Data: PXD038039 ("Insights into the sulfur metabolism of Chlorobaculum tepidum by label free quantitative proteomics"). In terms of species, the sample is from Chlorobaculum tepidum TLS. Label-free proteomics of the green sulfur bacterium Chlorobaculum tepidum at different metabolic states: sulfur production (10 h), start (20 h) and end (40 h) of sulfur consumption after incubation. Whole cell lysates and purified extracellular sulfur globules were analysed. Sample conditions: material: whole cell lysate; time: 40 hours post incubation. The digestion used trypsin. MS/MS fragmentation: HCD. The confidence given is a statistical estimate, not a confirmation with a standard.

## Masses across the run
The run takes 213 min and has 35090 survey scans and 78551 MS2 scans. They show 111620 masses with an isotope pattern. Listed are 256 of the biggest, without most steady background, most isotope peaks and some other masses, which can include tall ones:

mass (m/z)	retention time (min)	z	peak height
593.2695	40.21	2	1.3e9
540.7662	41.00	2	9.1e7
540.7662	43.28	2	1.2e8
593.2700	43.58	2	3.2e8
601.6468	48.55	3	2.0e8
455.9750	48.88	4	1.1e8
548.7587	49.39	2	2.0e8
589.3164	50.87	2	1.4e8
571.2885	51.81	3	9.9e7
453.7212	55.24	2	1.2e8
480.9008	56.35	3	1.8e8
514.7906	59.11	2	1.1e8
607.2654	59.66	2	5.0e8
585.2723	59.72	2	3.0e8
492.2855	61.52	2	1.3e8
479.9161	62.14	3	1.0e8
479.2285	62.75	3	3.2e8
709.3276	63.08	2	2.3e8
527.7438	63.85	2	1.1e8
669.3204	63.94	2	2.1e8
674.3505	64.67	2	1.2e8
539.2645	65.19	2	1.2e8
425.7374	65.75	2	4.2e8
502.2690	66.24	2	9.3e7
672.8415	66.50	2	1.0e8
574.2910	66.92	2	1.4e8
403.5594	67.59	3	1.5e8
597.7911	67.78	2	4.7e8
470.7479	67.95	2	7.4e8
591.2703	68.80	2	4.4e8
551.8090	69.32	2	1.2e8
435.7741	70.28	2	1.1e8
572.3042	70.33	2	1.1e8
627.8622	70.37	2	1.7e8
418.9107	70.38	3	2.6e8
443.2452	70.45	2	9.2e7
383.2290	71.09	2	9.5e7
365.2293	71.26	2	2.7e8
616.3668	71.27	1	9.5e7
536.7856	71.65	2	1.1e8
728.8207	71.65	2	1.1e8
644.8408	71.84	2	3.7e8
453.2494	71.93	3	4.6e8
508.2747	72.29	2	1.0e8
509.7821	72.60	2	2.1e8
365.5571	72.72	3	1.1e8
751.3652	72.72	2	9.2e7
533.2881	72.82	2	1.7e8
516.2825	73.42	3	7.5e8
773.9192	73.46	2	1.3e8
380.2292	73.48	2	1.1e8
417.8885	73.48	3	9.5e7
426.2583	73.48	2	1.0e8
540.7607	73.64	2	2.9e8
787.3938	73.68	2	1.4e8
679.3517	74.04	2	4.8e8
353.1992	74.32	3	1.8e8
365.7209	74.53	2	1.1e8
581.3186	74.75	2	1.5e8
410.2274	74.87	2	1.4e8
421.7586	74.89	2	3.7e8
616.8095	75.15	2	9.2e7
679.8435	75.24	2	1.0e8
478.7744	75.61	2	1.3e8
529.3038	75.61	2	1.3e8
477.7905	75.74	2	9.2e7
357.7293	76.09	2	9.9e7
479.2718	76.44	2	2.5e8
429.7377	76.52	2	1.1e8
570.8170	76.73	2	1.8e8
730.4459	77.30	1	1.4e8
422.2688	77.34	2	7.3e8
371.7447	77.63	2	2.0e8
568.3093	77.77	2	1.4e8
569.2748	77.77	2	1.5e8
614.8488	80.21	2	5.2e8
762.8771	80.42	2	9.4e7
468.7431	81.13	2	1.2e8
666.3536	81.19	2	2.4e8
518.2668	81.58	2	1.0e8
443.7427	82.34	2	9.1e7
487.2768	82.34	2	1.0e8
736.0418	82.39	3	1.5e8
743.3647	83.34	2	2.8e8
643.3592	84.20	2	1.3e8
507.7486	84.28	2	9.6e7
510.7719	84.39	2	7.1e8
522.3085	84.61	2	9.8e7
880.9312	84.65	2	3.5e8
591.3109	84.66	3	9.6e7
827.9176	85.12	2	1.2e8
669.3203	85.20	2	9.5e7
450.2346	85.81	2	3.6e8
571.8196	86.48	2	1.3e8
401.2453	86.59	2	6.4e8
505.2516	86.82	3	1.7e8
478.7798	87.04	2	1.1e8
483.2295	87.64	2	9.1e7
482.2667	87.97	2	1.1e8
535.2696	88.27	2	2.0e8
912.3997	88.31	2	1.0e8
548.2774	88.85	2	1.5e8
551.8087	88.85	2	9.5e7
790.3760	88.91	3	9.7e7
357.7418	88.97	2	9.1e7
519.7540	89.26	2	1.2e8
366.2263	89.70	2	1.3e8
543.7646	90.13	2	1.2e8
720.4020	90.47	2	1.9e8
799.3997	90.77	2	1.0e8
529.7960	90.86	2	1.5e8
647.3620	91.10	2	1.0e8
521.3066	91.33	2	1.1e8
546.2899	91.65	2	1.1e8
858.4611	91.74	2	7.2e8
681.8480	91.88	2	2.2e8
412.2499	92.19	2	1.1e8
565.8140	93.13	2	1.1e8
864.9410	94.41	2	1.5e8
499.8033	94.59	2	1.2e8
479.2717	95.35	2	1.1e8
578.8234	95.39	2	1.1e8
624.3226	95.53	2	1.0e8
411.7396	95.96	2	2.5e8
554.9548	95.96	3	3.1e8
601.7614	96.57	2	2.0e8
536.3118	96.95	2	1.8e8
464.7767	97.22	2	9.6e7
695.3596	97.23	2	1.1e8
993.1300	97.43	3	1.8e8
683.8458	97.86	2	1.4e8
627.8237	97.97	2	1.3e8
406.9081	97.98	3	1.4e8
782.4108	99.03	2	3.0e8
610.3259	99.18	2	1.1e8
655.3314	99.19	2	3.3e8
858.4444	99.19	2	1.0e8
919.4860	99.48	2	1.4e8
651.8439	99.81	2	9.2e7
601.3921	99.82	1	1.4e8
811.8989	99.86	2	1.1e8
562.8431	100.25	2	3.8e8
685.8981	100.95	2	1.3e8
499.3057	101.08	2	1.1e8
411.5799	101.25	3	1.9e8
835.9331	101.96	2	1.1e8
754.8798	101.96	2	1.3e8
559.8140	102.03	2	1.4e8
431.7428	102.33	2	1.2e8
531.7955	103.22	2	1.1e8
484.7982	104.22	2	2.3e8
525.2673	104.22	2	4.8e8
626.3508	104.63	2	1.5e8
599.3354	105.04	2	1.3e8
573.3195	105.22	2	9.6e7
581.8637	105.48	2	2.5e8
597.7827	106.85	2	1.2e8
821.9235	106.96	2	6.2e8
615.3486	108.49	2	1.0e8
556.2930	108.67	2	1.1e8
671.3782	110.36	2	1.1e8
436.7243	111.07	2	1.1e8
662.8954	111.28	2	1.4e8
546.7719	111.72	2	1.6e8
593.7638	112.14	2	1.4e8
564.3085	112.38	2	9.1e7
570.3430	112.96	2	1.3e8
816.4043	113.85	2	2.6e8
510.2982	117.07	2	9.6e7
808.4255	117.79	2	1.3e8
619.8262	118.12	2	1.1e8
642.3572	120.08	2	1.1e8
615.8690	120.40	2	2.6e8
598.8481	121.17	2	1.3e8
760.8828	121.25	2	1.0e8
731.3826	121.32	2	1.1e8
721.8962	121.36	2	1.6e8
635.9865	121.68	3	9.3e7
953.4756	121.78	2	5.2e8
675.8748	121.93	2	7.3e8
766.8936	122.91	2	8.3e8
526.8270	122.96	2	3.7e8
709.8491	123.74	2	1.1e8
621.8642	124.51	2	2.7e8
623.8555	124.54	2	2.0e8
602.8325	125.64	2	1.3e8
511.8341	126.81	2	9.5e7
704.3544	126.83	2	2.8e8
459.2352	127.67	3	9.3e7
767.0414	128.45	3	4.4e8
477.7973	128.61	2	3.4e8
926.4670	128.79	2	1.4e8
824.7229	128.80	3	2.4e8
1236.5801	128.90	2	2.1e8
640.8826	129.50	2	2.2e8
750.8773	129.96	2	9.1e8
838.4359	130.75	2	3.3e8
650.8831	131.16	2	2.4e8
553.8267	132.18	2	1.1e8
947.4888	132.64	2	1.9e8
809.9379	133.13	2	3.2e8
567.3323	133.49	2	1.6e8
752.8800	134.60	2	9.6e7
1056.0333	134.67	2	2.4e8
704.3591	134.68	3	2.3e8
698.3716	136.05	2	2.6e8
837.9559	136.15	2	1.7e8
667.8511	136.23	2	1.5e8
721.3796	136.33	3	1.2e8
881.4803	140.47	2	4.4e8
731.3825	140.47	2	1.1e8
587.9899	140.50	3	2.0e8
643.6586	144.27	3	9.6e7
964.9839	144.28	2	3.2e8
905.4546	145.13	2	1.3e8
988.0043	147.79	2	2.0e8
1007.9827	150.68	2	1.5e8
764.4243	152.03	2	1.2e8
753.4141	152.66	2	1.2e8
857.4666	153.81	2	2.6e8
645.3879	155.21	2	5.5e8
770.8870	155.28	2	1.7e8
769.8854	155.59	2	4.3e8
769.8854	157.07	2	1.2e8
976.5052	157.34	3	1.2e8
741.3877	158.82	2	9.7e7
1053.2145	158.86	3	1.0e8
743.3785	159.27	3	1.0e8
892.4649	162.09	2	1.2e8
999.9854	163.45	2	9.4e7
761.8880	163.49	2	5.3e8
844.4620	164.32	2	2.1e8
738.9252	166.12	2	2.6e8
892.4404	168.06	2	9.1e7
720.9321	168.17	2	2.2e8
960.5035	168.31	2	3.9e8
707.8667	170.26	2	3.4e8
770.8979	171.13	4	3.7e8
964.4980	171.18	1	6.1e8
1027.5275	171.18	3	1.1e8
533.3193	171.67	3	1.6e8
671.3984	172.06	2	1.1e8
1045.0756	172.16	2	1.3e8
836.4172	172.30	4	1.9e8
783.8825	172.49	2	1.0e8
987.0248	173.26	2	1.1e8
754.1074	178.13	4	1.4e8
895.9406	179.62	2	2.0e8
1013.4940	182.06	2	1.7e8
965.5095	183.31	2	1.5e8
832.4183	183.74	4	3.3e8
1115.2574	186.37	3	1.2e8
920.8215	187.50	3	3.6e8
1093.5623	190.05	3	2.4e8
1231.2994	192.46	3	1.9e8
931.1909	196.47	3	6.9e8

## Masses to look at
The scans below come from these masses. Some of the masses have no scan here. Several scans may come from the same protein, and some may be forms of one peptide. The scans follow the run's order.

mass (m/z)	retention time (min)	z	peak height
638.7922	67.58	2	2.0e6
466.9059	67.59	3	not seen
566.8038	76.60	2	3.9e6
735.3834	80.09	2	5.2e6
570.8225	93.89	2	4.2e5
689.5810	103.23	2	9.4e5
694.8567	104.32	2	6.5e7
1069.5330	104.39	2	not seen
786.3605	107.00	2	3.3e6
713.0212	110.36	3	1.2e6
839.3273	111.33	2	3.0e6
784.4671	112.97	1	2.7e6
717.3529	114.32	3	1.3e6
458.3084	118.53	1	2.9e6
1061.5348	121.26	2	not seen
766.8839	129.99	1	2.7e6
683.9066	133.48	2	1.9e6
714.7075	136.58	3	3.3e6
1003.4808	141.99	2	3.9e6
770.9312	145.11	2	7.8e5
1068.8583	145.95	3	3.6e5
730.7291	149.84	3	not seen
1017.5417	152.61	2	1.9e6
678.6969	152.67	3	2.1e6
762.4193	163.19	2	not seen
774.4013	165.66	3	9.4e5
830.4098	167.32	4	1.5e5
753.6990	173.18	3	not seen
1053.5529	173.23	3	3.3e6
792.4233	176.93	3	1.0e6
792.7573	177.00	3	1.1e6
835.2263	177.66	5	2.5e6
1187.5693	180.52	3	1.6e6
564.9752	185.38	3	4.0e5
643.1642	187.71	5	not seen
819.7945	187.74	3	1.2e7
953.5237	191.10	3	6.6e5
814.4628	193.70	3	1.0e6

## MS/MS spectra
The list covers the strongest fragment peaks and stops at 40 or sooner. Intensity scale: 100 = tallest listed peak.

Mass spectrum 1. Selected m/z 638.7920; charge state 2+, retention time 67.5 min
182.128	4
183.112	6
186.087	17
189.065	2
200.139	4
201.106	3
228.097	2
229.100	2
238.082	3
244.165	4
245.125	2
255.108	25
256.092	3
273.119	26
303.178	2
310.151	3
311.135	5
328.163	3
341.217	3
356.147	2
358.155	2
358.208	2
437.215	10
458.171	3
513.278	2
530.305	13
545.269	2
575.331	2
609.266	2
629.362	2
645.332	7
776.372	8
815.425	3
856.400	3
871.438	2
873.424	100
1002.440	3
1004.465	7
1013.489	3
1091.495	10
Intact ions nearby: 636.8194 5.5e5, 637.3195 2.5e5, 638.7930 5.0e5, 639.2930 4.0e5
Top candidate: ANSMPMDNIQR
Estimated confidence: 0.99
Source protein: Probable transcriptional regulatory protein CT1665 (CT1665, Q8KBW7)
Interpreted peaks: b2 at 186.087, int MP-CO at 201.106, int MP at 229.100, a3 at 245.125, b3-H2O at 255.108, b3-NH3 at 256.092, b3 at 273.119, y2 at 303.178, y7^2+ at 437.215, int PMDN at 458.171, y4-NH3 at 513.278, y4 at 530.305, y5 at 645.332, y6 at 776.372, y7-NH3 at 856.400, y7 at 873.424, y8 at 1004.465, y9 at 1091.495

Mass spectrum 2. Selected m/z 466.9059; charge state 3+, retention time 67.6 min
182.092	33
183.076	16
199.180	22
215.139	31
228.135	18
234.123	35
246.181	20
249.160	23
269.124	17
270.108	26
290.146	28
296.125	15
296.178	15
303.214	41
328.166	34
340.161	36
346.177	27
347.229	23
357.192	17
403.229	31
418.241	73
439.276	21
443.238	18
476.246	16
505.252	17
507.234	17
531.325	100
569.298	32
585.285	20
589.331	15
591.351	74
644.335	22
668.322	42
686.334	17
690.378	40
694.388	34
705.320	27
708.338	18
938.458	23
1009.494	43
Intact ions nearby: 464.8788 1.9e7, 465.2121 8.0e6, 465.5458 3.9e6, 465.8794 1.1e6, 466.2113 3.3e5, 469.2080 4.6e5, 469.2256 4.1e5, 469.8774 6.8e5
Top candidate: NFKADEYIDRK
Estimated confidence: 0.99
Source protein: 3-oxoacyl-[acyl-carrier-protein] synthase 2 (fabF, Q8KAN8)
Interpreted peaks: a2 at 234.123, y2 at 303.214, y3 at 418.241, b4-H2O at 443.238, y8^2+ at 505.252, y4 at 531.325, y9^2+ at 569.298, y5 at 694.388, b6 at 705.320, y7 at 938.458, y8 at 1009.494

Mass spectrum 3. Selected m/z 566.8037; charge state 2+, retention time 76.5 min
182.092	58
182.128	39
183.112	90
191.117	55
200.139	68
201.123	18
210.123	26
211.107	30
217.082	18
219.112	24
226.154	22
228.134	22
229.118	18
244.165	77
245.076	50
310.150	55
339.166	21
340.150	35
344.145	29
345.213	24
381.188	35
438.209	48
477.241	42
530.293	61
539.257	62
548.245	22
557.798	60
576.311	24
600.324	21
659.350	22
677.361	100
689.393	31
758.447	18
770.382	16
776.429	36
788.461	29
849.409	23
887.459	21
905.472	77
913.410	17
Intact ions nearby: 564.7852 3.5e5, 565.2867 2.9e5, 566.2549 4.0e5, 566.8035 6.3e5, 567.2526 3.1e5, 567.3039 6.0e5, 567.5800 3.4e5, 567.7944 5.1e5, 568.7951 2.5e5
Top candidate: QVEVFGQTPK
Estimated confidence: 0.99
Source protein: Carotenoid phi-ring synthase (crtU, Q8KFK3)
Interpreted peaks: a2 at 200.139, int VE-CO at 201.123, b2-H2O at 210.123, b2-NH3 at 211.107, y2-H2O at 226.154, b2 at 228.134, int VE at 229.118, y2 at 244.165, b3-H2O at 339.166, b3-NH3 at 340.150, y3 at 345.213, y5 at 530.293, precursor-H2O^2+ at 557.798, y6-H2O at 659.350, y6 at 677.361, b7-H2O at 770.382, y7 at 776.429, y8-H2O at 887.459, y8 at 905.472

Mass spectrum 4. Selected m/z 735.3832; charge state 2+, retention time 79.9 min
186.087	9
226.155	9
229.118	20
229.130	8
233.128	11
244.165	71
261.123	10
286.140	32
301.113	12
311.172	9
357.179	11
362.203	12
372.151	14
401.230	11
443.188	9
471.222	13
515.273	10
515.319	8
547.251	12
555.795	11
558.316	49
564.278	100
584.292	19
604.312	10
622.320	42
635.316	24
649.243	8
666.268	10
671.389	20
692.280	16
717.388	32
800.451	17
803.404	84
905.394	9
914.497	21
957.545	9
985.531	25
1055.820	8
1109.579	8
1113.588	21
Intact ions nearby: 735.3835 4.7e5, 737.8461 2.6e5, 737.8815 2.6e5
Top candidate: LDGAGAANGEVASIPK
Estimated confidence: 0.99
Source protein: Carotenoid phi-ring synthase (crtU, Q8KFK3)
Interpreted peaks: int GAG at 186.087, y2-H2O at 226.155, b2 at 229.118, y2 at 244.165, b3 at 286.140, int NGE at 301.113, b4 at 357.179, int ANGE at 372.151, y5 at 515.319, y8 at 800.451, y9 at 914.497, y10 at 985.531, y12 at 1113.588

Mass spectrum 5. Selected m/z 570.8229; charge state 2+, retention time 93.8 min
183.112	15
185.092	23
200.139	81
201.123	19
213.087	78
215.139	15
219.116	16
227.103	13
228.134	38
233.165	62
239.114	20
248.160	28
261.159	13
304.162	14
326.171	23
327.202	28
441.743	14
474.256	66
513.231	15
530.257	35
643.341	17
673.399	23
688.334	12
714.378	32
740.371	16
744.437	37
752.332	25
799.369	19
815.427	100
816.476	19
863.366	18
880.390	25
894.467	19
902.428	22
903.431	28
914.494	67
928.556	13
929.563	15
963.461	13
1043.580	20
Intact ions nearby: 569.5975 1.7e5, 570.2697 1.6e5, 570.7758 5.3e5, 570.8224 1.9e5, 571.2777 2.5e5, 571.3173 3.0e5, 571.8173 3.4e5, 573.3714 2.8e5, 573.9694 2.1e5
Top candidate: PDIAAGQISIR
Estimated confidence: 0.99
Source protein: 3-oxoacyl-[acyl-carrier-protein] synthase 2 (fabF, Q8KAN8)
Interpreted peaks: a2 at 185.092, b2 at 213.087, b3 at 326.171, y6 at 673.399, y7 at 744.437, y9 at 928.556, y9 isotope at 929.563, y10 at 1043.580

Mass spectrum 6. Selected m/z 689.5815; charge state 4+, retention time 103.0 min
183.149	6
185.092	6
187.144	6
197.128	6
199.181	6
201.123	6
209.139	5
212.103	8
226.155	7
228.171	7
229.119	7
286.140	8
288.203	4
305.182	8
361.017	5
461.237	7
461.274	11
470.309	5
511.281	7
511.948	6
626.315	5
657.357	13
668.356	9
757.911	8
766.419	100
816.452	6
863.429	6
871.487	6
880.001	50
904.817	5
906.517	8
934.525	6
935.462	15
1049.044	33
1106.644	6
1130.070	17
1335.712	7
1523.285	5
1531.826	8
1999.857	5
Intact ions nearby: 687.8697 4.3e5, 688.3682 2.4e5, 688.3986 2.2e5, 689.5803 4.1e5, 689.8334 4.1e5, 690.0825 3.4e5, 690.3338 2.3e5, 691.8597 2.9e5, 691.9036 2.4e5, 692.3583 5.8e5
Top candidate: no reliable match

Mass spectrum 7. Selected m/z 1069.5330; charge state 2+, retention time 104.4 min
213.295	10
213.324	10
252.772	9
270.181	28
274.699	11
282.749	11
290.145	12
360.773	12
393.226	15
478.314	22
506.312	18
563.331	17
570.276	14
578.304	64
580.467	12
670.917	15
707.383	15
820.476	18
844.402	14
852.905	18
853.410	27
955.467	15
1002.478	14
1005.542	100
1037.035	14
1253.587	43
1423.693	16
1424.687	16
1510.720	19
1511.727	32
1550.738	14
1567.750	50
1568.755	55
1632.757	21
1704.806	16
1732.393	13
Top candidate: IGVVHGSGIGGM(ox)TVYDQQFR at M+1
Estimated confidence: 0.90
Source protein: 3-oxoacyl-[acyl-carrier-protein] synthase 2 (fabF, Q8KAN8)
Interpreted peaks: b3 at 270.181, int GVVH at 393.226, a5 at 478.314, b5 at 506.312, b6 at 563.331, y4 at 578.304, b8 at 707.383, b9 at 820.476, b17^2+ at 844.402, y7 at 955.467, precursor-CH4SO^2+ at 1037.035, y11-CH4SO at 1253.587, y13-CH4SO at 1423.693, y13-CH4SO isotope at 1424.687, y15-CH4SO at 1567.750, y15-CH4SO isotope at 1568.755, y16-CH4SO at 1704.806

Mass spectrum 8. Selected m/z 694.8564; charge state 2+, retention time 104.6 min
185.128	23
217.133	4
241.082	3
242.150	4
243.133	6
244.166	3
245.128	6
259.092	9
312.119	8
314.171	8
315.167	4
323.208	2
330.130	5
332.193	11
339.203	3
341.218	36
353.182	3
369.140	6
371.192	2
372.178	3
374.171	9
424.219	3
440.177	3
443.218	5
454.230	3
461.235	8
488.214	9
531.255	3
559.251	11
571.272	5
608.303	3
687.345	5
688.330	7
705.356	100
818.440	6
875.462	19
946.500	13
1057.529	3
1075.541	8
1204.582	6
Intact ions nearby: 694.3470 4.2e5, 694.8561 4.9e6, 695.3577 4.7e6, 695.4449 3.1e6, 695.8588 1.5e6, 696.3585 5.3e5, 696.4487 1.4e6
Top candidate: ALEEAGIPFENAK
Estimated confidence: 0.99
Source protein: Probable transcriptional regulatory protein CT1665 (CT1665, Q8KBW7)
Interpreted peaks: b2 at 185.128, int PF-CO at 217.133, int EE-H2O at 241.082, int AGI at 242.150, int LE at 243.133, int PF at 245.128, int EE at 259.092, int EEA-H2O at 312.119, b3 at 314.171, y3-NH3 at 315.167, int EEA at 330.130, y3 at 332.193, int AGIP at 339.203, y6^2+ at 353.182, int EAGI at 371.192, int LEE at 372.178, int PFE at 374.171, b4 at 443.218, y4 at 461.235, int PFEN at 488.214, int PFENA at 559.251, b6 at 571.272, y5 at 608.303, y6-H2O at 687.345, y6-NH3 at 688.330, y6 at 705.356, y7 at 818.440, y8 at 875.462, y9 at 946.500, b10 at 1057.529, y10 at 1075.541, y11 at 1204.582

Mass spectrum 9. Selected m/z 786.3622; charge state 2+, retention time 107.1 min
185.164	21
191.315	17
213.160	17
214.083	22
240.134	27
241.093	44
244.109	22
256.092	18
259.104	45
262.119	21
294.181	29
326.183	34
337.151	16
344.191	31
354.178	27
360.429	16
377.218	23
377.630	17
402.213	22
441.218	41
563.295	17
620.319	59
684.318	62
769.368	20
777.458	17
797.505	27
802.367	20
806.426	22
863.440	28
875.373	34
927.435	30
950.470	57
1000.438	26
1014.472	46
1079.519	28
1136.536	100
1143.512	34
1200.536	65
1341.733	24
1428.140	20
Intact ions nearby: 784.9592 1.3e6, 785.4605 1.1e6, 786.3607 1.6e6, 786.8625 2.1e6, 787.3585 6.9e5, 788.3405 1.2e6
Top candidate: GGGSLGESGSVGWM(ox)FK
Estimated confidence: 0.99
Source protein: Probable transcriptional regulatory protein CT1665 (CT1665, Q8KBW7)
Interpreted peaks: b4-H2O at 241.093, b4 at 259.104, y2 at 294.181, b5-H2O at 354.178, y3-CH4SO at 377.218, y3 at 441.218, y4-CH4SO at 563.295, y5-CH4SO at 620.319, y5 at 684.318, y7-CH4SO at 806.426, y8-CH4SO at 863.440, y8 at 927.435, y9-CH4SO at 950.470, y9 at 1014.472, y10-CH4SO at 1079.519, y11-CH4SO at 1136.536, y10 at 1143.512, y11 at 1200.536

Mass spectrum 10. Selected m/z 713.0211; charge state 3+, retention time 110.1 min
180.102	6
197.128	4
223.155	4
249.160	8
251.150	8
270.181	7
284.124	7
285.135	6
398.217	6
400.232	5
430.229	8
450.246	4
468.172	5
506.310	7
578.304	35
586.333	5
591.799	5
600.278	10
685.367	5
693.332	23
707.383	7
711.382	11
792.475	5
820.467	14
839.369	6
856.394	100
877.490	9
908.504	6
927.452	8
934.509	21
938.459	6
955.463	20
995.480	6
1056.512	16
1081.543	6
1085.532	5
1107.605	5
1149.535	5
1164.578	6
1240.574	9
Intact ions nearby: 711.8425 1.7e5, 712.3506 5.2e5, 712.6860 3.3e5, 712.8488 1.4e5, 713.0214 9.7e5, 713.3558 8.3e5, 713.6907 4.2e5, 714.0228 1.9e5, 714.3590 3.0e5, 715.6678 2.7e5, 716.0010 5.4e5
Top candidate: IGVVHGSGIGGM(ox)TVYDQQFR
Estimated confidence: 0.99
Source protein: 3-oxoacyl-[acyl-carrier-protein] synthase 2 (fabF, Q8KAN8)
Interpreted peaks: b3 at 270.181, y3 at 450.246, b5 at 506.310, y4 at 578.304, b13^2+ at 591.799, y5 at 693.332, b8 at 707.383, a9 at 792.475, b9 at 820.467, y6-NH3 at 839.369, y6 at 856.394, b10 at 877.490, b11 at 934.509, y7 at 955.463, y8 at 1056.512, b12 at 1081.543, b13-H2O at 1164.578

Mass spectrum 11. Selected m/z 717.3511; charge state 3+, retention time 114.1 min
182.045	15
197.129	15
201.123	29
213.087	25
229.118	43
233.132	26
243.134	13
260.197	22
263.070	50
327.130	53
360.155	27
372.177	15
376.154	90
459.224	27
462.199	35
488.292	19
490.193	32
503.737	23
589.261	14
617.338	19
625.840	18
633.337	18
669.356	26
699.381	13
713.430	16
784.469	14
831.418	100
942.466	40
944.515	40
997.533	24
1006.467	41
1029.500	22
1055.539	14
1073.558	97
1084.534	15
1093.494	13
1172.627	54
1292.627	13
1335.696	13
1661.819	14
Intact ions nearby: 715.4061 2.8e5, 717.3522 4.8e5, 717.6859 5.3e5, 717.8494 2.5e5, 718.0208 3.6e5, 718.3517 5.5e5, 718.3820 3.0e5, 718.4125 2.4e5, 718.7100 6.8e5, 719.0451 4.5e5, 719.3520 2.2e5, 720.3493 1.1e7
Top candidate: IDM(ox)IPDNYVELDVENARK
Estimated confidence: 0.99
Source protein: Probable transcriptional regulatory protein CT1665 (CT1665, Q8KBW7)
Interpreted peaks: a2 at 201.123, int PD at 213.087, b2 at 229.118, int EL at 243.134, int DM(ox) at 263.070, int PDN at 327.130, b3 at 376.154, y4 at 488.292, int PDNY at 490.193, int PDNYV at 589.261, y5 at 617.338, y6-NH3 at 699.381, y8 at 944.515, y9-H2O at 1055.539, y9 at 1073.558, y10 at 1172.627, y11 at 1335.696, y14 at 1661.819

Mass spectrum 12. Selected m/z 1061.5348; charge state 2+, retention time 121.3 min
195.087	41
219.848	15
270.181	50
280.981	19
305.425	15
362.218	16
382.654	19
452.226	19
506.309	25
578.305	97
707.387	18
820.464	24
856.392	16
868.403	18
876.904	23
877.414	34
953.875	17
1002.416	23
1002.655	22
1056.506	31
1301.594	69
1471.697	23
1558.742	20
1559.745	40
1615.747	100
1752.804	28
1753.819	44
Top candidate: IGVVHGSGIGGMTVYDQQFR at M+1
Estimated confidence: 0.99
Source protein: 3-oxoacyl-[acyl-carrier-protein] synthase 2 (fabF, Q8KAN8)
Interpreted peaks: int HG at 195.087, b3 at 270.181, b5 at 506.309, y4 at 578.305, b8 at 707.387, b9 at 820.464, y6 at 856.392, y16-NH3^2+ at 868.403, y16^2+ at 876.904, y16^2+ isotope at 877.414, y8 at 1056.506, y11 at 1301.594, y13 at 1471.697, y14 at 1558.742, y14 isotope at 1559.745, y15 at 1615.747, y16 at 1752.804, y16 isotope at 1753.819

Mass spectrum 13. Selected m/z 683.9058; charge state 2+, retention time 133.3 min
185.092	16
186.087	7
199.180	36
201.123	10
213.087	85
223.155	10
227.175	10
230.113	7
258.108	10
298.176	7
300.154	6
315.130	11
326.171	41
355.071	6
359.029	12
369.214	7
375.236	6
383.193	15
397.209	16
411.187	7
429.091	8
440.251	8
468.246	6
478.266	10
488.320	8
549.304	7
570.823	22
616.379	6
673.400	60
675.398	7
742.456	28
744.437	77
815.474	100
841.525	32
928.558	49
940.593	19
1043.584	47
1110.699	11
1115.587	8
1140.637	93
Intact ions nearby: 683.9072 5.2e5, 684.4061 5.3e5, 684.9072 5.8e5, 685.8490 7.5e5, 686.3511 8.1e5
Compared with scan 5, the neutral mass is about 226.17 Da heavier. Shared peaks include that scan's y6, y7, y9 and y10.
Top candidate: LIPDIAAGQISIR
Estimated confidence: 0.99
Source protein: 3-oxoacyl-[acyl-carrier-protein] synthase 2 (fabF, Q8KAN8)
Interpreted peaks: int PD-CO at 185.092, int GQ at 186.087, a2 at 199.180, int IS at 201.123, int PD at 213.087, b2 at 227.175, int DIA at 300.154, int IPD at 326.171, y3 at 375.236, int PDIA at 397.209, int PDIAA at 468.246, y4 at 488.320, y11^2+ at 570.823, y5 at 616.379, y6 at 673.400, precursor-NH3^2+ at 675.398, y7 at 744.437, y8 at 815.474, y9 at 928.558, y10 at 1043.584, y11 at 1140.637

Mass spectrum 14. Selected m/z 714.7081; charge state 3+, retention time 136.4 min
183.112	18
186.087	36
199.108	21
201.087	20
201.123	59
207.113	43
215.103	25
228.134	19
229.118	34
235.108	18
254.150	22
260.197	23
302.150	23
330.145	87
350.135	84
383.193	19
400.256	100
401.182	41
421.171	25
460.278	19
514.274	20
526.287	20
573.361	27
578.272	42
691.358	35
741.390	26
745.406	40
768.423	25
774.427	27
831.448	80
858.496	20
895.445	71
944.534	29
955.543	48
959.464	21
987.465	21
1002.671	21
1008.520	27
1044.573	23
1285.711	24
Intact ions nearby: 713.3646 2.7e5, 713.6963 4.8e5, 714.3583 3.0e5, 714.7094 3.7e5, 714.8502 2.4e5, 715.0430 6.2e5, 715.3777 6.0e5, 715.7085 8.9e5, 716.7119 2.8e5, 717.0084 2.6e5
Top candidate: IDYINTHGTATPLGDLAEIK
Estimated confidence: 0.90
Source protein: 3-oxoacyl-[acyl-carrier-protein] synthase 2 (fabF, Q8KAN8)
Interpreted peaks: a2 at 201.123, b2 at 229.118, y2 at 260.197, int PLGD at 383.193, y4 at 460.278, y5 at 573.361, y7 at 745.406, y8 at 858.496, y9 at 955.543, y13 at 1285.711
Looks chimeric with: AYDALGFLGM(ox)AQR (2+, m/z 714.85): b2 at 235.108, b3 at 350.135, b4 at 421.171, y5 at 578.272, y6 at 691.358, y8 at 895.445

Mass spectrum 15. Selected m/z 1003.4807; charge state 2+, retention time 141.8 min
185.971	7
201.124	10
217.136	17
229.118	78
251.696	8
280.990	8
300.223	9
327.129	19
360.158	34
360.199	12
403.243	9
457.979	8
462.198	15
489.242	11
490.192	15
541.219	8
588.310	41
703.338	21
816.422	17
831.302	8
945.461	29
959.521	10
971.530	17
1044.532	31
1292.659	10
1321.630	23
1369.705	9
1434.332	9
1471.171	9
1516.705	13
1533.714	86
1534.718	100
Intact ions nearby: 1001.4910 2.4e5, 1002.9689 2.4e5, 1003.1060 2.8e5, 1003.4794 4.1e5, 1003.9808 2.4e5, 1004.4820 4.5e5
Top candidate: IDMIPDNYVELDVENAR
Estimated confidence: 0.99
Source protein: Probable transcriptional regulatory protein CT1665 (CT1665, Q8KBW7)
Interpreted peaks: a2 at 201.124, b2 at 229.118, int PDN at 327.129, b3 at 360.158, y3 at 360.199, y4 at 489.242, int PDNY at 490.192, y5 at 588.310, y6 at 703.338, y7 at 816.422, y8 at 945.461, y9 at 1044.532, y11 at 1321.630, y13-NH3 at 1516.705, y13 at 1533.714, y13 isotope at 1534.718

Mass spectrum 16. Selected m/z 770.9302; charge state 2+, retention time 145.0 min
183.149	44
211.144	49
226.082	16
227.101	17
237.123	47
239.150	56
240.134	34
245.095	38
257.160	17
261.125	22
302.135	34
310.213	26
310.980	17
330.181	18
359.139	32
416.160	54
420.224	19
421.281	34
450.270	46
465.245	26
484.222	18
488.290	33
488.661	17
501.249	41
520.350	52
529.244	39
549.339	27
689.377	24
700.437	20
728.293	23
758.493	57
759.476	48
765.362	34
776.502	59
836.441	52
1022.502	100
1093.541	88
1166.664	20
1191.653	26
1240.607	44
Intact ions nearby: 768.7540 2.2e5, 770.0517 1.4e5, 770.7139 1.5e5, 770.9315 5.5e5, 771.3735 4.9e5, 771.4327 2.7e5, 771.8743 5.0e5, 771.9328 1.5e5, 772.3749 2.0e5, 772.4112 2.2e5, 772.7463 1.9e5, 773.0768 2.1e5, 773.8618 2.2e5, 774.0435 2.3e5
Top candidate: QKPLPIVPM(ox)NGIFA
Estimated confidence: 0.90
Source protein: Carotenoid phi-ring synthase (crtU, Q8KFK3)
Interpreted peaks: y2 at 237.123, b2-H2O at 239.150, b2-NH3 at 240.134, b2 at 257.160, int PIV at 310.213, int PM(ox)N at 359.139, int PM(ox)NG at 416.160, int PLPI at 421.281, b4-NH3 at 450.270, int PLPIV at 520.350, int PM(ox)NGI at 529.244, b7-H2O at 758.493, b7-NH3 at 759.476, y7 at 765.362, b7 at 776.502, b11 at 1191.653
Looks chimeric with: TAEFAGEFGWALSR (2+, m/z 771.37): b3 at 302.135, y6 at 689.377, y7 at 836.441, y9 at 1022.502, y10 at 1093.541, y11 at 1240.607

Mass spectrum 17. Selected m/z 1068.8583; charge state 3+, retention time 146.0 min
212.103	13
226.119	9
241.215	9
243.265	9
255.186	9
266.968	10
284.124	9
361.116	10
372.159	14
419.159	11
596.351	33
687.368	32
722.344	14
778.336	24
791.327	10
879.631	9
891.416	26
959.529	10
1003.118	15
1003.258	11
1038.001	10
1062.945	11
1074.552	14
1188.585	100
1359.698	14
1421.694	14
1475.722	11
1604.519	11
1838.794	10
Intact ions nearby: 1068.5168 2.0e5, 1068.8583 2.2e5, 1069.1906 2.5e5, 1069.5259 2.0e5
Top candidate: unidentified

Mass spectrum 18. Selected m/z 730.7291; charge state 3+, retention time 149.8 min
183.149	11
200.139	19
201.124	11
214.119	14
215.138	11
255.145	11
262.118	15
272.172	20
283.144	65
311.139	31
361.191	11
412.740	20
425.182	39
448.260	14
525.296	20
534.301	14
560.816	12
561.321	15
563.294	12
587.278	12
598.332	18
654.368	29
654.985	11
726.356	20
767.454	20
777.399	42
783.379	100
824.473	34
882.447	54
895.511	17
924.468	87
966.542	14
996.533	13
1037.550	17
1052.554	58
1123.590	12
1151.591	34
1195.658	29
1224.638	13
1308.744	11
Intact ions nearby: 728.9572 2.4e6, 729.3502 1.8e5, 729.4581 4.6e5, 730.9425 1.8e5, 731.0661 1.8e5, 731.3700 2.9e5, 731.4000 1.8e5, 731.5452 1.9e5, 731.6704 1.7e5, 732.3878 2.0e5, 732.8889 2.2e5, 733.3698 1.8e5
Top candidate: RAGIGAGALGAATAGLVGYYQPR
Estimated confidence: 0.99
Source protein: Carotenoid phi-ring synthase (crtU, Q8KFK3)
Interpreted peaks: y2-NH3 at 255.145, y2 at 272.172, b10^2+ at 412.740, b11^2+ at 448.260, b13-H2O^2+ at 525.296, b13^2+ at 534.301, b14-H2O^2+ at 560.816, y4 at 563.294, b15^2+ at 598.332, b8 at 654.368, y5 at 726.356, b9 at 767.454, y6 at 783.379, b10 at 824.473, y7 at 882.447, b11 at 895.511, b12 at 966.542, y9 at 1052.554, y10 at 1123.590, b15 at 1195.658, y11 at 1224.638, b16 at 1308.744
Looks chimeric with: YFNIFSETAELK (2+, m/z 731.37): b2 at 311.139, b3 at 425.182, y5 at 561.321, y7 at 777.399, y8 at 924.468, y9 at 1037.550, y10 at 1151.591

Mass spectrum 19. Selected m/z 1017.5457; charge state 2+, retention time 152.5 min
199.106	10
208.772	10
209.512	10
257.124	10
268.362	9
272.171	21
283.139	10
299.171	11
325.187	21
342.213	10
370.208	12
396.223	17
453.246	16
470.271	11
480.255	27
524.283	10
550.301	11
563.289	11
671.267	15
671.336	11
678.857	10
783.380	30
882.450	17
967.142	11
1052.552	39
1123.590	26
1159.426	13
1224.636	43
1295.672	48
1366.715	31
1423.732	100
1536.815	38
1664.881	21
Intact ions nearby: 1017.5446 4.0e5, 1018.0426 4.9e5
Against scan 18, this peptide measures about 156.09 Da lighter. Shared peaks include scan 18's y2, y4, y6, y7, y9, y10 and y11.
Top candidate: AGIGAGALGAATAGLVGYYQPR
Estimated confidence: 0.99
Source protein: Carotenoid phi-ring synthase (crtU, Q8KFK3)
Interpreted peaks: int GAGA at 257.124, y2 at 272.171, b4 at 299.171, a5 at 342.213, b5 at 370.208, b7-H2O at 480.255, y4 at 563.289, y6 at 783.380, y7 at 882.450, y9 at 1052.552, y10 at 1123.590, y11 at 1224.636, y12 at 1295.672, y13 at 1366.715, y14 at 1423.732, y15 at 1536.815, y17 at 1664.881

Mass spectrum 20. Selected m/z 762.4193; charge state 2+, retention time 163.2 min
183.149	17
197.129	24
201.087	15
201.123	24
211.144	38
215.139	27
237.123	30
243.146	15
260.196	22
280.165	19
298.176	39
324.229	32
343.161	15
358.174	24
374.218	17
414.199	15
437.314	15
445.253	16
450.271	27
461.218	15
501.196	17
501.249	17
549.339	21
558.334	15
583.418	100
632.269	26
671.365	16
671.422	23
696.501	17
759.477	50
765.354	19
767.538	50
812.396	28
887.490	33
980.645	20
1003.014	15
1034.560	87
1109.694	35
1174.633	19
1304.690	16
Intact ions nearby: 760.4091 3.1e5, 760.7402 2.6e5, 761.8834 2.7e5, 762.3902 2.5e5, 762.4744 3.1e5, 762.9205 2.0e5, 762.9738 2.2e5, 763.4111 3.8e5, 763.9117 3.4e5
Against scan 16, the neutral mass is about 17.02 Da lighter. Recurring here: scan 16's y2 and y7. Shifted by that mass: that scan's b7 to 759.477, b11 to 1174.633.
Top candidate: (pyro)-QKPLPIVPM(ox)NGIFA
Estimated confidence: 0.90
Source protein: Carotenoid phi-ring synthase (crtU, Q8KFK3)
Interpreted peaks: y2 at 237.123, b4 at 450.271, b7 at 759.477, y7 at 765.354, b11 at 1174.633
Looks chimeric with: LTTVENVAIPLILK (2+, m/z 762.47): b2 at 215.139, y2 at 260.196, y5 at 583.418, y6 at 696.501, y7 at 767.538, y9 at 980.645, y10 at 1109.694

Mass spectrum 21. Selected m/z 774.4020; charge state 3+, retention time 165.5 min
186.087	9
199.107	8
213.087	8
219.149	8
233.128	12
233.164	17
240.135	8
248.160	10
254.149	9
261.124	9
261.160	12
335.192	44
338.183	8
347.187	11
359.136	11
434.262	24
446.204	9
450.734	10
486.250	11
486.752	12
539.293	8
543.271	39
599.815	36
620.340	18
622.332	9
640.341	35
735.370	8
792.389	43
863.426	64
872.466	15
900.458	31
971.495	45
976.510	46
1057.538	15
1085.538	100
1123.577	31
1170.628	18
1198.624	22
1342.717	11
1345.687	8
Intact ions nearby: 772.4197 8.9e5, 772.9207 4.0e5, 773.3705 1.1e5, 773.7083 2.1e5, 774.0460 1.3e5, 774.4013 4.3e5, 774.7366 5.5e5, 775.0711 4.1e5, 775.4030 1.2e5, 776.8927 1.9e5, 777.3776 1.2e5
Top candidate: RPGVETPYANLFLAGDWVSTK
Estimated confidence: 0.99
Source protein: Carotenoid phi-ring synthase (crtU, Q8KFK3)
Interpreted peaks: int AN at 186.087, int TP at 199.107, int PY-CO at 233.128, int LF-CO at 233.164, y2 at 248.160, int PGV at 254.149, int PY at 261.124, int LF at 261.160, y3 at 335.192, int GDW at 359.136, y4 at 434.262, int PYAN at 446.204, b8^2+ at 450.734, b9^2+ at 486.250, b9^2+ isotope at 486.752, b5 at 539.293, b10^2+ at 543.271, b11^2+ at 599.815, y5 at 620.340, b6-H2O at 622.332, b6 at 640.341, y6 at 735.370, y7 at 792.389, y8 at 863.426, a8 at 872.466, b8 at 900.458, b9 at 971.495, y9 at 976.510, a10 at 1057.538, b10 at 1085.538, y10 at 1123.577, a11 at 1170.628, b11 at 1198.624, b12 at 1345.687

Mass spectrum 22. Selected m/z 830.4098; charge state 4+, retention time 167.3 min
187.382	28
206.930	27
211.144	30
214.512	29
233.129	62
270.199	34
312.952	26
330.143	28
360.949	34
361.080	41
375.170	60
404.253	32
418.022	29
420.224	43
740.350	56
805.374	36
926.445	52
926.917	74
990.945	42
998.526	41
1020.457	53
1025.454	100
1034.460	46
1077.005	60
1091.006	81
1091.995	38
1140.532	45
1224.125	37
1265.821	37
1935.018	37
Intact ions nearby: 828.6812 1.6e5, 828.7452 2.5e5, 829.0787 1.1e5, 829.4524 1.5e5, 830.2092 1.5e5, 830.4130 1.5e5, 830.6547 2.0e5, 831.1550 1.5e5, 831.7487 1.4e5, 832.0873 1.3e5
Top candidate: ASRPYDVDRDGFVMGEGAGSLVIETYESAVK
Estimated confidence: 0.90
Source protein: 3-oxoacyl-[acyl-carrier-protein] synthase 2 (fabF, Q8KAN8)
Interpreted peaks: y4 at 404.253, b14^2+ at 805.374, y8 at 926.445, b17^2+ at 926.917, b19^2+ at 990.945, b20-H2O^2+ at 1025.454, b20^2+ at 1034.460, b21^2+ at 1091.006, b22^2+ at 1140.532

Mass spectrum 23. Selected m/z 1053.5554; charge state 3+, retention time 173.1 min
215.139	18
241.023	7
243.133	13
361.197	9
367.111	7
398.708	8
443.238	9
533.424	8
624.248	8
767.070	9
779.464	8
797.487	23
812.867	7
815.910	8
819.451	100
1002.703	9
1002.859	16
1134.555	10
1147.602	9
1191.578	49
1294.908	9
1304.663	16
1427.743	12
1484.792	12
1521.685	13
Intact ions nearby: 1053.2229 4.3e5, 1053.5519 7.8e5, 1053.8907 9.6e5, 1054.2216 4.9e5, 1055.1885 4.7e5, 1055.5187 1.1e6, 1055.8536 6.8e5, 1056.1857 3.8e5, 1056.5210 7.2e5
Top candidate: ELIALTRPGNSGFAGQVAALGEADPYVVWR at M+1
Estimated confidence: 0.90
Source protein: Carotenoid phi-ring synthase (crtU, Q8KFK3)
Interpreted peaks: a2 at 215.139, b2 at 243.133, y2 at 361.197, y3-NH3 at 443.238, b7 at 797.487, y6 at 819.451, y9 at 1134.555, y10 at 1191.578, y11 at 1304.663, b15 at 1484.792

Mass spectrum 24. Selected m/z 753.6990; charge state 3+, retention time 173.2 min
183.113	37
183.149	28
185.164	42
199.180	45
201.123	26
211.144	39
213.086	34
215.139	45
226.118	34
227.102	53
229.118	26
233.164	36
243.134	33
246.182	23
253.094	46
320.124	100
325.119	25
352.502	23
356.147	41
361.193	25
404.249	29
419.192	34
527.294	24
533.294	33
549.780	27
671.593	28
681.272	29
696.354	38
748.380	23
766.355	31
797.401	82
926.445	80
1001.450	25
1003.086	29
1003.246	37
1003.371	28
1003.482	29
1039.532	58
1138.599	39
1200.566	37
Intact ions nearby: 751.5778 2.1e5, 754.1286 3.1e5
Top candidate: DGFVMGEGAGSLVIETYESAVK
Estimated confidence: 0.90
Source protein: 3-oxoacyl-[acyl-carrier-protein] synthase 2 (fabF, Q8KAN8)
Interpreted peaks: y2 at 246.182, b3 at 320.124, y4 at 404.249, b4 at 419.192, y5 at 533.294, y6 at 696.354, y7 at 797.401, y8 at 926.445, y9 at 1039.532, y10 at 1138.599

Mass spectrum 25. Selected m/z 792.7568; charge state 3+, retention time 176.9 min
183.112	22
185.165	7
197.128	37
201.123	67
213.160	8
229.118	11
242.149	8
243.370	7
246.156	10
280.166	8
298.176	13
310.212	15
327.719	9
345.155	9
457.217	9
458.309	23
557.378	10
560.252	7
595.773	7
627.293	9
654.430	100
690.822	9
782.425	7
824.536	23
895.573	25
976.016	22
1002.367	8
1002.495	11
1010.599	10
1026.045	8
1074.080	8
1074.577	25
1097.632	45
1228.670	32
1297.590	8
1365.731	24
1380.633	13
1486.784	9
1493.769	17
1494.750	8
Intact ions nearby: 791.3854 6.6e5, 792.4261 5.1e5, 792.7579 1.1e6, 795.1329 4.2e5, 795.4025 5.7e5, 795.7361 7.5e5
Top candidate: EVPVTGWLQHMSDAGIPVLVAR at M+1
Estimated confidence: 0.99
Source protein: Carotenoid phi-ring synthase (crtU, Q8KFK3)
Interpreted peaks: int VL-CO at 185.165, int VP at 197.128, a2 at 201.123, int VL at 213.160, b2 at 229.118, int LQ at 242.149, y2 at 246.156, a3 at 298.176, int IPV at 310.212, y6^2+ at 327.719, int TGW at 345.155, y4 at 458.309, y5 at 557.378, y6 at 654.430, y8 at 824.536, y9 at 895.573, y18^2+ at 976.016, y10 at 1010.599, y20^2+ at 1074.080, y20^2+ isotope at 1074.577, y11 at 1097.632, y12 at 1228.670, y13 at 1365.731

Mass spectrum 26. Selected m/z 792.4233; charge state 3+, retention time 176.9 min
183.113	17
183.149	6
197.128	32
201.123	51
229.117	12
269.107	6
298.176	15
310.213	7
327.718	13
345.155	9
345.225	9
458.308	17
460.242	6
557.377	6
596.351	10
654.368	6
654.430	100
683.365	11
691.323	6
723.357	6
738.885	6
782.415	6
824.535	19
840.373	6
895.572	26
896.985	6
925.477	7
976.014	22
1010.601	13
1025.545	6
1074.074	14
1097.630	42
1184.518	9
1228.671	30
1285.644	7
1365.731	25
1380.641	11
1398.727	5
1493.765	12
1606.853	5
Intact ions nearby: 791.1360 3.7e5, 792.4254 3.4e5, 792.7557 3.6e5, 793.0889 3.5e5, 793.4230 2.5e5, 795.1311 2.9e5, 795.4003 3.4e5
Top candidate: EVPVTGWLQHMSDAGIPVLVAR
Estimated confidence: 0.99
Source protein: Carotenoid phi-ring synthase (crtU, Q8KFK3)
Interpreted peaks: int VP at 197.128, a2 at 201.123, b2 at 229.117, int HM at 269.107, a3 at 298.176, int IPV at 310.213, y6^2+ at 327.718, int TGW at 345.155, y3 at 345.225, y4 at 458.308, y5 at 557.377, y6 at 654.430, y13^2+ at 683.365, y14-NH3^2+ at 738.885, y8 at 824.535, y9 at 895.572, y16^2+ at 896.985, y18^2+ at 976.014, y10 at 1010.601, y19^2+ at 1025.545, y20^2+ at 1074.074, y11 at 1097.630, y12 at 1228.671, y13 at 1365.731

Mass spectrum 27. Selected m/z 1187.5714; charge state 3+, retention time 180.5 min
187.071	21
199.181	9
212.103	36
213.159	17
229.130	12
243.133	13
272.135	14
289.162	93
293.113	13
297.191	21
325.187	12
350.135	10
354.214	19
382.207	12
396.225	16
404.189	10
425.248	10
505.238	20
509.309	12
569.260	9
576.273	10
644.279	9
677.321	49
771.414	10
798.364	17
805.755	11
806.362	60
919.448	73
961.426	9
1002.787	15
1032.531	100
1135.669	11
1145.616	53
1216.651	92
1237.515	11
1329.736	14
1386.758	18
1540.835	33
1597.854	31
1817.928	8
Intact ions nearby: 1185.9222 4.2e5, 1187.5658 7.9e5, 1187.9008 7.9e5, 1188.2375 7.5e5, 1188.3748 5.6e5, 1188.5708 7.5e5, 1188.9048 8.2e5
Top candidate: GTGELEGATYEEITYEGYGPGGIAIIIETATDNR
Estimated confidence: 0.99
Source protein: Probable transcriptional regulatory protein CT1665 (CT1665, Q8KBW7)
Interpreted peaks: int GE at 187.071, int GPG at 212.103, int EL at 243.133, y2-NH3 at 272.135, y2 at 289.162, int YE at 293.113, int PGGI at 325.187, int YEG at 350.135, int PGGIA at 396.225, y3 at 404.189, y4 at 505.238, int PGGIAI at 509.309, b6-H2O at 569.260, y5 at 576.273, y6 at 677.321, b9-H2O at 798.364, y7 at 806.362, y8 at 919.448, b10-H2O at 961.426, y9 at 1032.531, y10 at 1145.616, y11 at 1216.651, b12 at 1237.515, y12 at 1329.736, y13 at 1386.758, y15 at 1540.835, y16 at 1597.854, y18 at 1817.928

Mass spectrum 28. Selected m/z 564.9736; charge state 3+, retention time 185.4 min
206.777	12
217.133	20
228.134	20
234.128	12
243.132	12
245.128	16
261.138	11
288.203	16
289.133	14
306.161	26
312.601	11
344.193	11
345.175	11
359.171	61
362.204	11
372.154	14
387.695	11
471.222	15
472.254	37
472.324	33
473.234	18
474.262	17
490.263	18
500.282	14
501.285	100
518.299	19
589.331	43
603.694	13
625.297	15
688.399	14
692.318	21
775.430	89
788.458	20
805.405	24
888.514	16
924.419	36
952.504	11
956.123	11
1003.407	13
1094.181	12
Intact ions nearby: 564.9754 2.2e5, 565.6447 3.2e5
Top candidate: WFPFNILSVVQQSK
Estimated confidence: 0.99
Source protein: Carotenoid phi-ring synthase (crtU, Q8KFK3)
Interpreted peaks: a2 at 306.161, y3-H2O at 344.193, y3-NH3 at 345.175, int PFN at 359.171, y3 at 362.204, y4-H2O at 472.254, y4-NH3 at 473.234, y4 at 490.263, y5 at 589.331, y6 at 688.399, b5 at 692.318, y7 at 775.430, b6 at 805.405, y8 at 888.514

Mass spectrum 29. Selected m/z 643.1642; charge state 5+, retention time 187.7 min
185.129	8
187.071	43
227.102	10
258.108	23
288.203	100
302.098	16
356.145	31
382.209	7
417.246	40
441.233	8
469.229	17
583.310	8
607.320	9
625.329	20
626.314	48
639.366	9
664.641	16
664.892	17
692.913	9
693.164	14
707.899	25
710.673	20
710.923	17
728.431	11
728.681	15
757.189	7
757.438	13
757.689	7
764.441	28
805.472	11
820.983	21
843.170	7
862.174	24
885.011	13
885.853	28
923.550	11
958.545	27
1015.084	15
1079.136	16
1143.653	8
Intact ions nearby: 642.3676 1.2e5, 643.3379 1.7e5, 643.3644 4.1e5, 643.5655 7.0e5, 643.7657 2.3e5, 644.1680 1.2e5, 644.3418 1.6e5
Top candidate: unassigned

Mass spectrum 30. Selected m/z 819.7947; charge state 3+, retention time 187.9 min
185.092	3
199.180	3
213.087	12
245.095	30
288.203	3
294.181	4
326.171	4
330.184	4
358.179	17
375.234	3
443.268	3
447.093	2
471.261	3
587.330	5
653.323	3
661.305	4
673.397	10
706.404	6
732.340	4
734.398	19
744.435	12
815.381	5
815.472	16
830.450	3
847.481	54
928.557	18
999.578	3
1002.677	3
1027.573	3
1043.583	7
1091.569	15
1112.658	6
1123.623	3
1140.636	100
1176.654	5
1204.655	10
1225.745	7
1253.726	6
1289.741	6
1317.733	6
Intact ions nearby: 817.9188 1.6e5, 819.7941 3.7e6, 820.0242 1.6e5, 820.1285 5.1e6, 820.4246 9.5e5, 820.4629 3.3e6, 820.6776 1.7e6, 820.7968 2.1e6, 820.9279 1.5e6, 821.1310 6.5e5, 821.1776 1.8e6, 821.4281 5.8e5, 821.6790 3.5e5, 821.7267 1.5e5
Relative to scan 13, the neutral mass is about 1090.57 Da heavier. The peaks in common include that scan's y3, y6, y7, y8, y9, y10 and y11. Moved by the same mass: scan 13's b2 to 1317.733 (b11 here).
Top candidate: RVSPFFIPM(ox)LIPDIAAGQISIR
Estimated confidence: 0.99
Source protein: 3-oxoacyl-[acyl-carrier-protein] synthase 2 (fabF, Q8KAN8)
Interpreted peaks: int SP at 185.092, int PD at 213.087, int PM(ox) at 245.095, y2 at 288.203, int IPD at 326.171, int IPM(ox) at 358.179, y3 at 375.234, int IPM(ox)L at 471.261, b5 at 587.330, y6 at 673.397, a6 at 706.404, b6 at 734.398, y7 at 744.435, y8 at 815.472, b7-NH3 at 830.450, b7 at 847.481, y9 at 928.557, b9-CH4SO at 1027.573, y10 at 1043.583, b9 at 1091.569, y11 at 1140.636, a10 at 1176.654, b10 at 1204.655, y12 at 1253.726, a11 at 1289.741, b11 at 1317.733

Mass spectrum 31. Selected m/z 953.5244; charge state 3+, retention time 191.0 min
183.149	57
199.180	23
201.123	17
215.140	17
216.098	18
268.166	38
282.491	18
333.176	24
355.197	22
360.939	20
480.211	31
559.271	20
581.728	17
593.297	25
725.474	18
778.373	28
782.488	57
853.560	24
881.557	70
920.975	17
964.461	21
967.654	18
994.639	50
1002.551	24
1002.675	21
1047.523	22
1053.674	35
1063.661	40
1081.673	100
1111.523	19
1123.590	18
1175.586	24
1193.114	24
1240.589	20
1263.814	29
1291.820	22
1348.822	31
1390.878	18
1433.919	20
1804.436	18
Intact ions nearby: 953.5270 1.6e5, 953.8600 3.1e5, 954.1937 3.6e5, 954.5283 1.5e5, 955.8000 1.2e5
Top candidate: RVVVTGIGVLSPIGLSAGAFWNALM(ox)EGK
Estimated confidence: 0.90
Source protein: 3-oxoacyl-[acyl-carrier-protein] synthase 2 (fabF, Q8KAN8)
Interpreted peaks: int VT at 201.123, int SAG at 216.098, int PIG at 268.166, y3 at 333.176, int SPIG at 355.197, y4 at 480.211, y5 at 593.297, y7 at 778.373, b8 at 782.488, a9 at 853.560, b9 at 881.557, y8 at 964.461, b10 at 994.639, y9-CH4SO at 1047.523, a11 at 1053.674, b11-H2O at 1063.661, b11 at 1081.673, y9 at 1111.523, y11-CH4SO at 1175.586, a13 at 1263.814, b13 at 1291.820, b14 at 1348.822

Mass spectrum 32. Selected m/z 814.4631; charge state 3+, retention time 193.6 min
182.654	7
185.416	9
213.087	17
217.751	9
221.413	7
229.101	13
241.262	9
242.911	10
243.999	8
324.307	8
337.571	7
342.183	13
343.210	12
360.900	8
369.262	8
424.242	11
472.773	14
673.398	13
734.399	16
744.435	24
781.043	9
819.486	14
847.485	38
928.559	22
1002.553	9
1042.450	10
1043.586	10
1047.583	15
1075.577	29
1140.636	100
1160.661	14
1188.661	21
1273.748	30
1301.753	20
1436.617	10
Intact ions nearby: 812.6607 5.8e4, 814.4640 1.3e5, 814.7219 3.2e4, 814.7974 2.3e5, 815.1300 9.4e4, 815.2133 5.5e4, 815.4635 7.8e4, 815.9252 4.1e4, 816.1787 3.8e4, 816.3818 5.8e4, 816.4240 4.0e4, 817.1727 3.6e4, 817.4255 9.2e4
Against scan 30, the neutral mass is about 15.99 Da lighter. The peaks in common include that scan's b6, b7, y6, y7, y9, y10 and y11. Moved by the same mass: scan 30's b9 to 1075.577, b10 to 1188.661, b11 to 1301.753.
Top candidate: RVSPFFIPMLIPDIAAGQISIR
Estimated confidence: 0.99
Source protein: 3-oxoacyl-[acyl-carrier-protein] synthase 2 (fabF, Q8KAN8)
Interpreted peaks: int PD at 213.087, int PM at 229.101, int IPM at 342.183, b3 at 343.210, b7^2+ at 424.242, b8^2+ at 472.773, y6 at 673.398, b6 at 734.399, y7 at 744.435, a7 at 819.486, b7 at 847.485, y9 at 928.559, y10 at 1043.586, a9 at 1047.583, b9 at 1075.577, y11 at 1140.636, a10 at 1160.661, b10 at 1188.661, a11 at 1273.748, b11 at 1301.753

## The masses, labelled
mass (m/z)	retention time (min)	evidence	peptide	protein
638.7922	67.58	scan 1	ANSMPMDNIQR	CT1665
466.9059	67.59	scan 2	NFKADEYIDRK	fabF
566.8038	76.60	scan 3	QVEVFGQTPK	crtU
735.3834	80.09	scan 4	LDGAGAANGEVASIPK	crtU
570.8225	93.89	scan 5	PDIAAGQISIR	fabF
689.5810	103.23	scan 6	no label	-
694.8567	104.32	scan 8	ALEEAGIPFENAK	CT1665
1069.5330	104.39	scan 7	IGVVHGSGIGGM(ox)TVYDQQFR at M+1	fabF
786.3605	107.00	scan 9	GGGSLGESGSVGWM(ox)FK	CT1665
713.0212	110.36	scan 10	IGVVHGSGIGGM(ox)TVYDQQFR	fabF
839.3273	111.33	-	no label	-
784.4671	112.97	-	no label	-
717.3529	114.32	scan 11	IDM(ox)IPDNYVELDVENARK	CT1665
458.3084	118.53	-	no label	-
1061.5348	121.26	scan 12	IGVVHGSGIGGMTVYDQQFR at M+1	fabF
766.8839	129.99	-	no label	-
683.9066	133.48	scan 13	LIPDIAAGQISIR	fabF
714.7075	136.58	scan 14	IDYINTHGTATPLGDLAEIK	fabF
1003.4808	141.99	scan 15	IDMIPDNYVELDVENAR	CT1665
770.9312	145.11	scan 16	QKPLPIVPM(ox)NGIFA	crtU
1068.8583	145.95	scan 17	no label	-
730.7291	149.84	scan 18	RAGIGAGALGAATAGLVGYYQPR	crtU
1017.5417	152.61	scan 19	AGIGAGALGAATAGLVGYYQPR	crtU
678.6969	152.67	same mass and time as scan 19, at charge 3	AGIGAGALGAATAGLVGYYQPR	crtU
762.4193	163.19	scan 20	(pyro)-QKPLPIVPM(ox)NGIFA	crtU
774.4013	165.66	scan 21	RPGVETPYANLFLAGDWVSTK	crtU
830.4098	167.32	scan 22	ASRPYDVDRDGFVMGEGAGSLVIETYESAVK	fabF
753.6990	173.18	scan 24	DGFVMGEGAGSLVIETYESAVK	fabF
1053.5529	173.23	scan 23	ELIALTRPGNSGFAGQVAALGEADPYVVWR at M+1	crtU
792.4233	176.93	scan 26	EVPVTGWLQHMSDAGIPVLVAR	crtU
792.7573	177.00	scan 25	EVPVTGWLQHMSDAGIPVLVAR at M+1	crtU
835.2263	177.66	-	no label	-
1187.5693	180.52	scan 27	GTGELEGATYEEITYEGYGPGGIAIIIETATDNR	CT1665
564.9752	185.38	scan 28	WFPFNILSVVQQSK	crtU
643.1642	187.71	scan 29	no label	-
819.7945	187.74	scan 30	RVSPFFIPM(ox)LIPDIAAGQISIR	fabF
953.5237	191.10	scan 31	RVVVTGIGVLSPIGLSAGAFWNALM(ox)EGK	fabF
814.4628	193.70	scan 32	RVSPFFIPMLIPDIAAGQISIR	fabF

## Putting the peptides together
- Scans 1, 8, 9, 11, 15 and 27: 6 peptides of Probable transcriptional regulatory protein CT1665 (CT1665, Q8KBW7). These scans cover residues 58-68, 73-106, 120-135 and 187-217 of its 251 residues.
- Scans 2, 5, 7, 10, 12, 13, 14, 22, 24, 30, 31 and 32: 9 peptides of 3-oxoacyl-[acyl-carrier-protein] synthase 2 (fabF, Q8KAN8). These scans cover residues 3-30, 54-64, 99-118, 127-148, 217-247 and 296-315 of its 413 residues.
- Scans 3, 4, 16, 18, 19, 20, 21, 23, 25, 26 and 28: 9 peptides of Carotenoid phi-ring synthase (crtU, Q8KFK3). These scans cover residues 13-35, 151-174, 312-327, 329-350, 449-478, 586-606 and 634-647 of its 647 residues.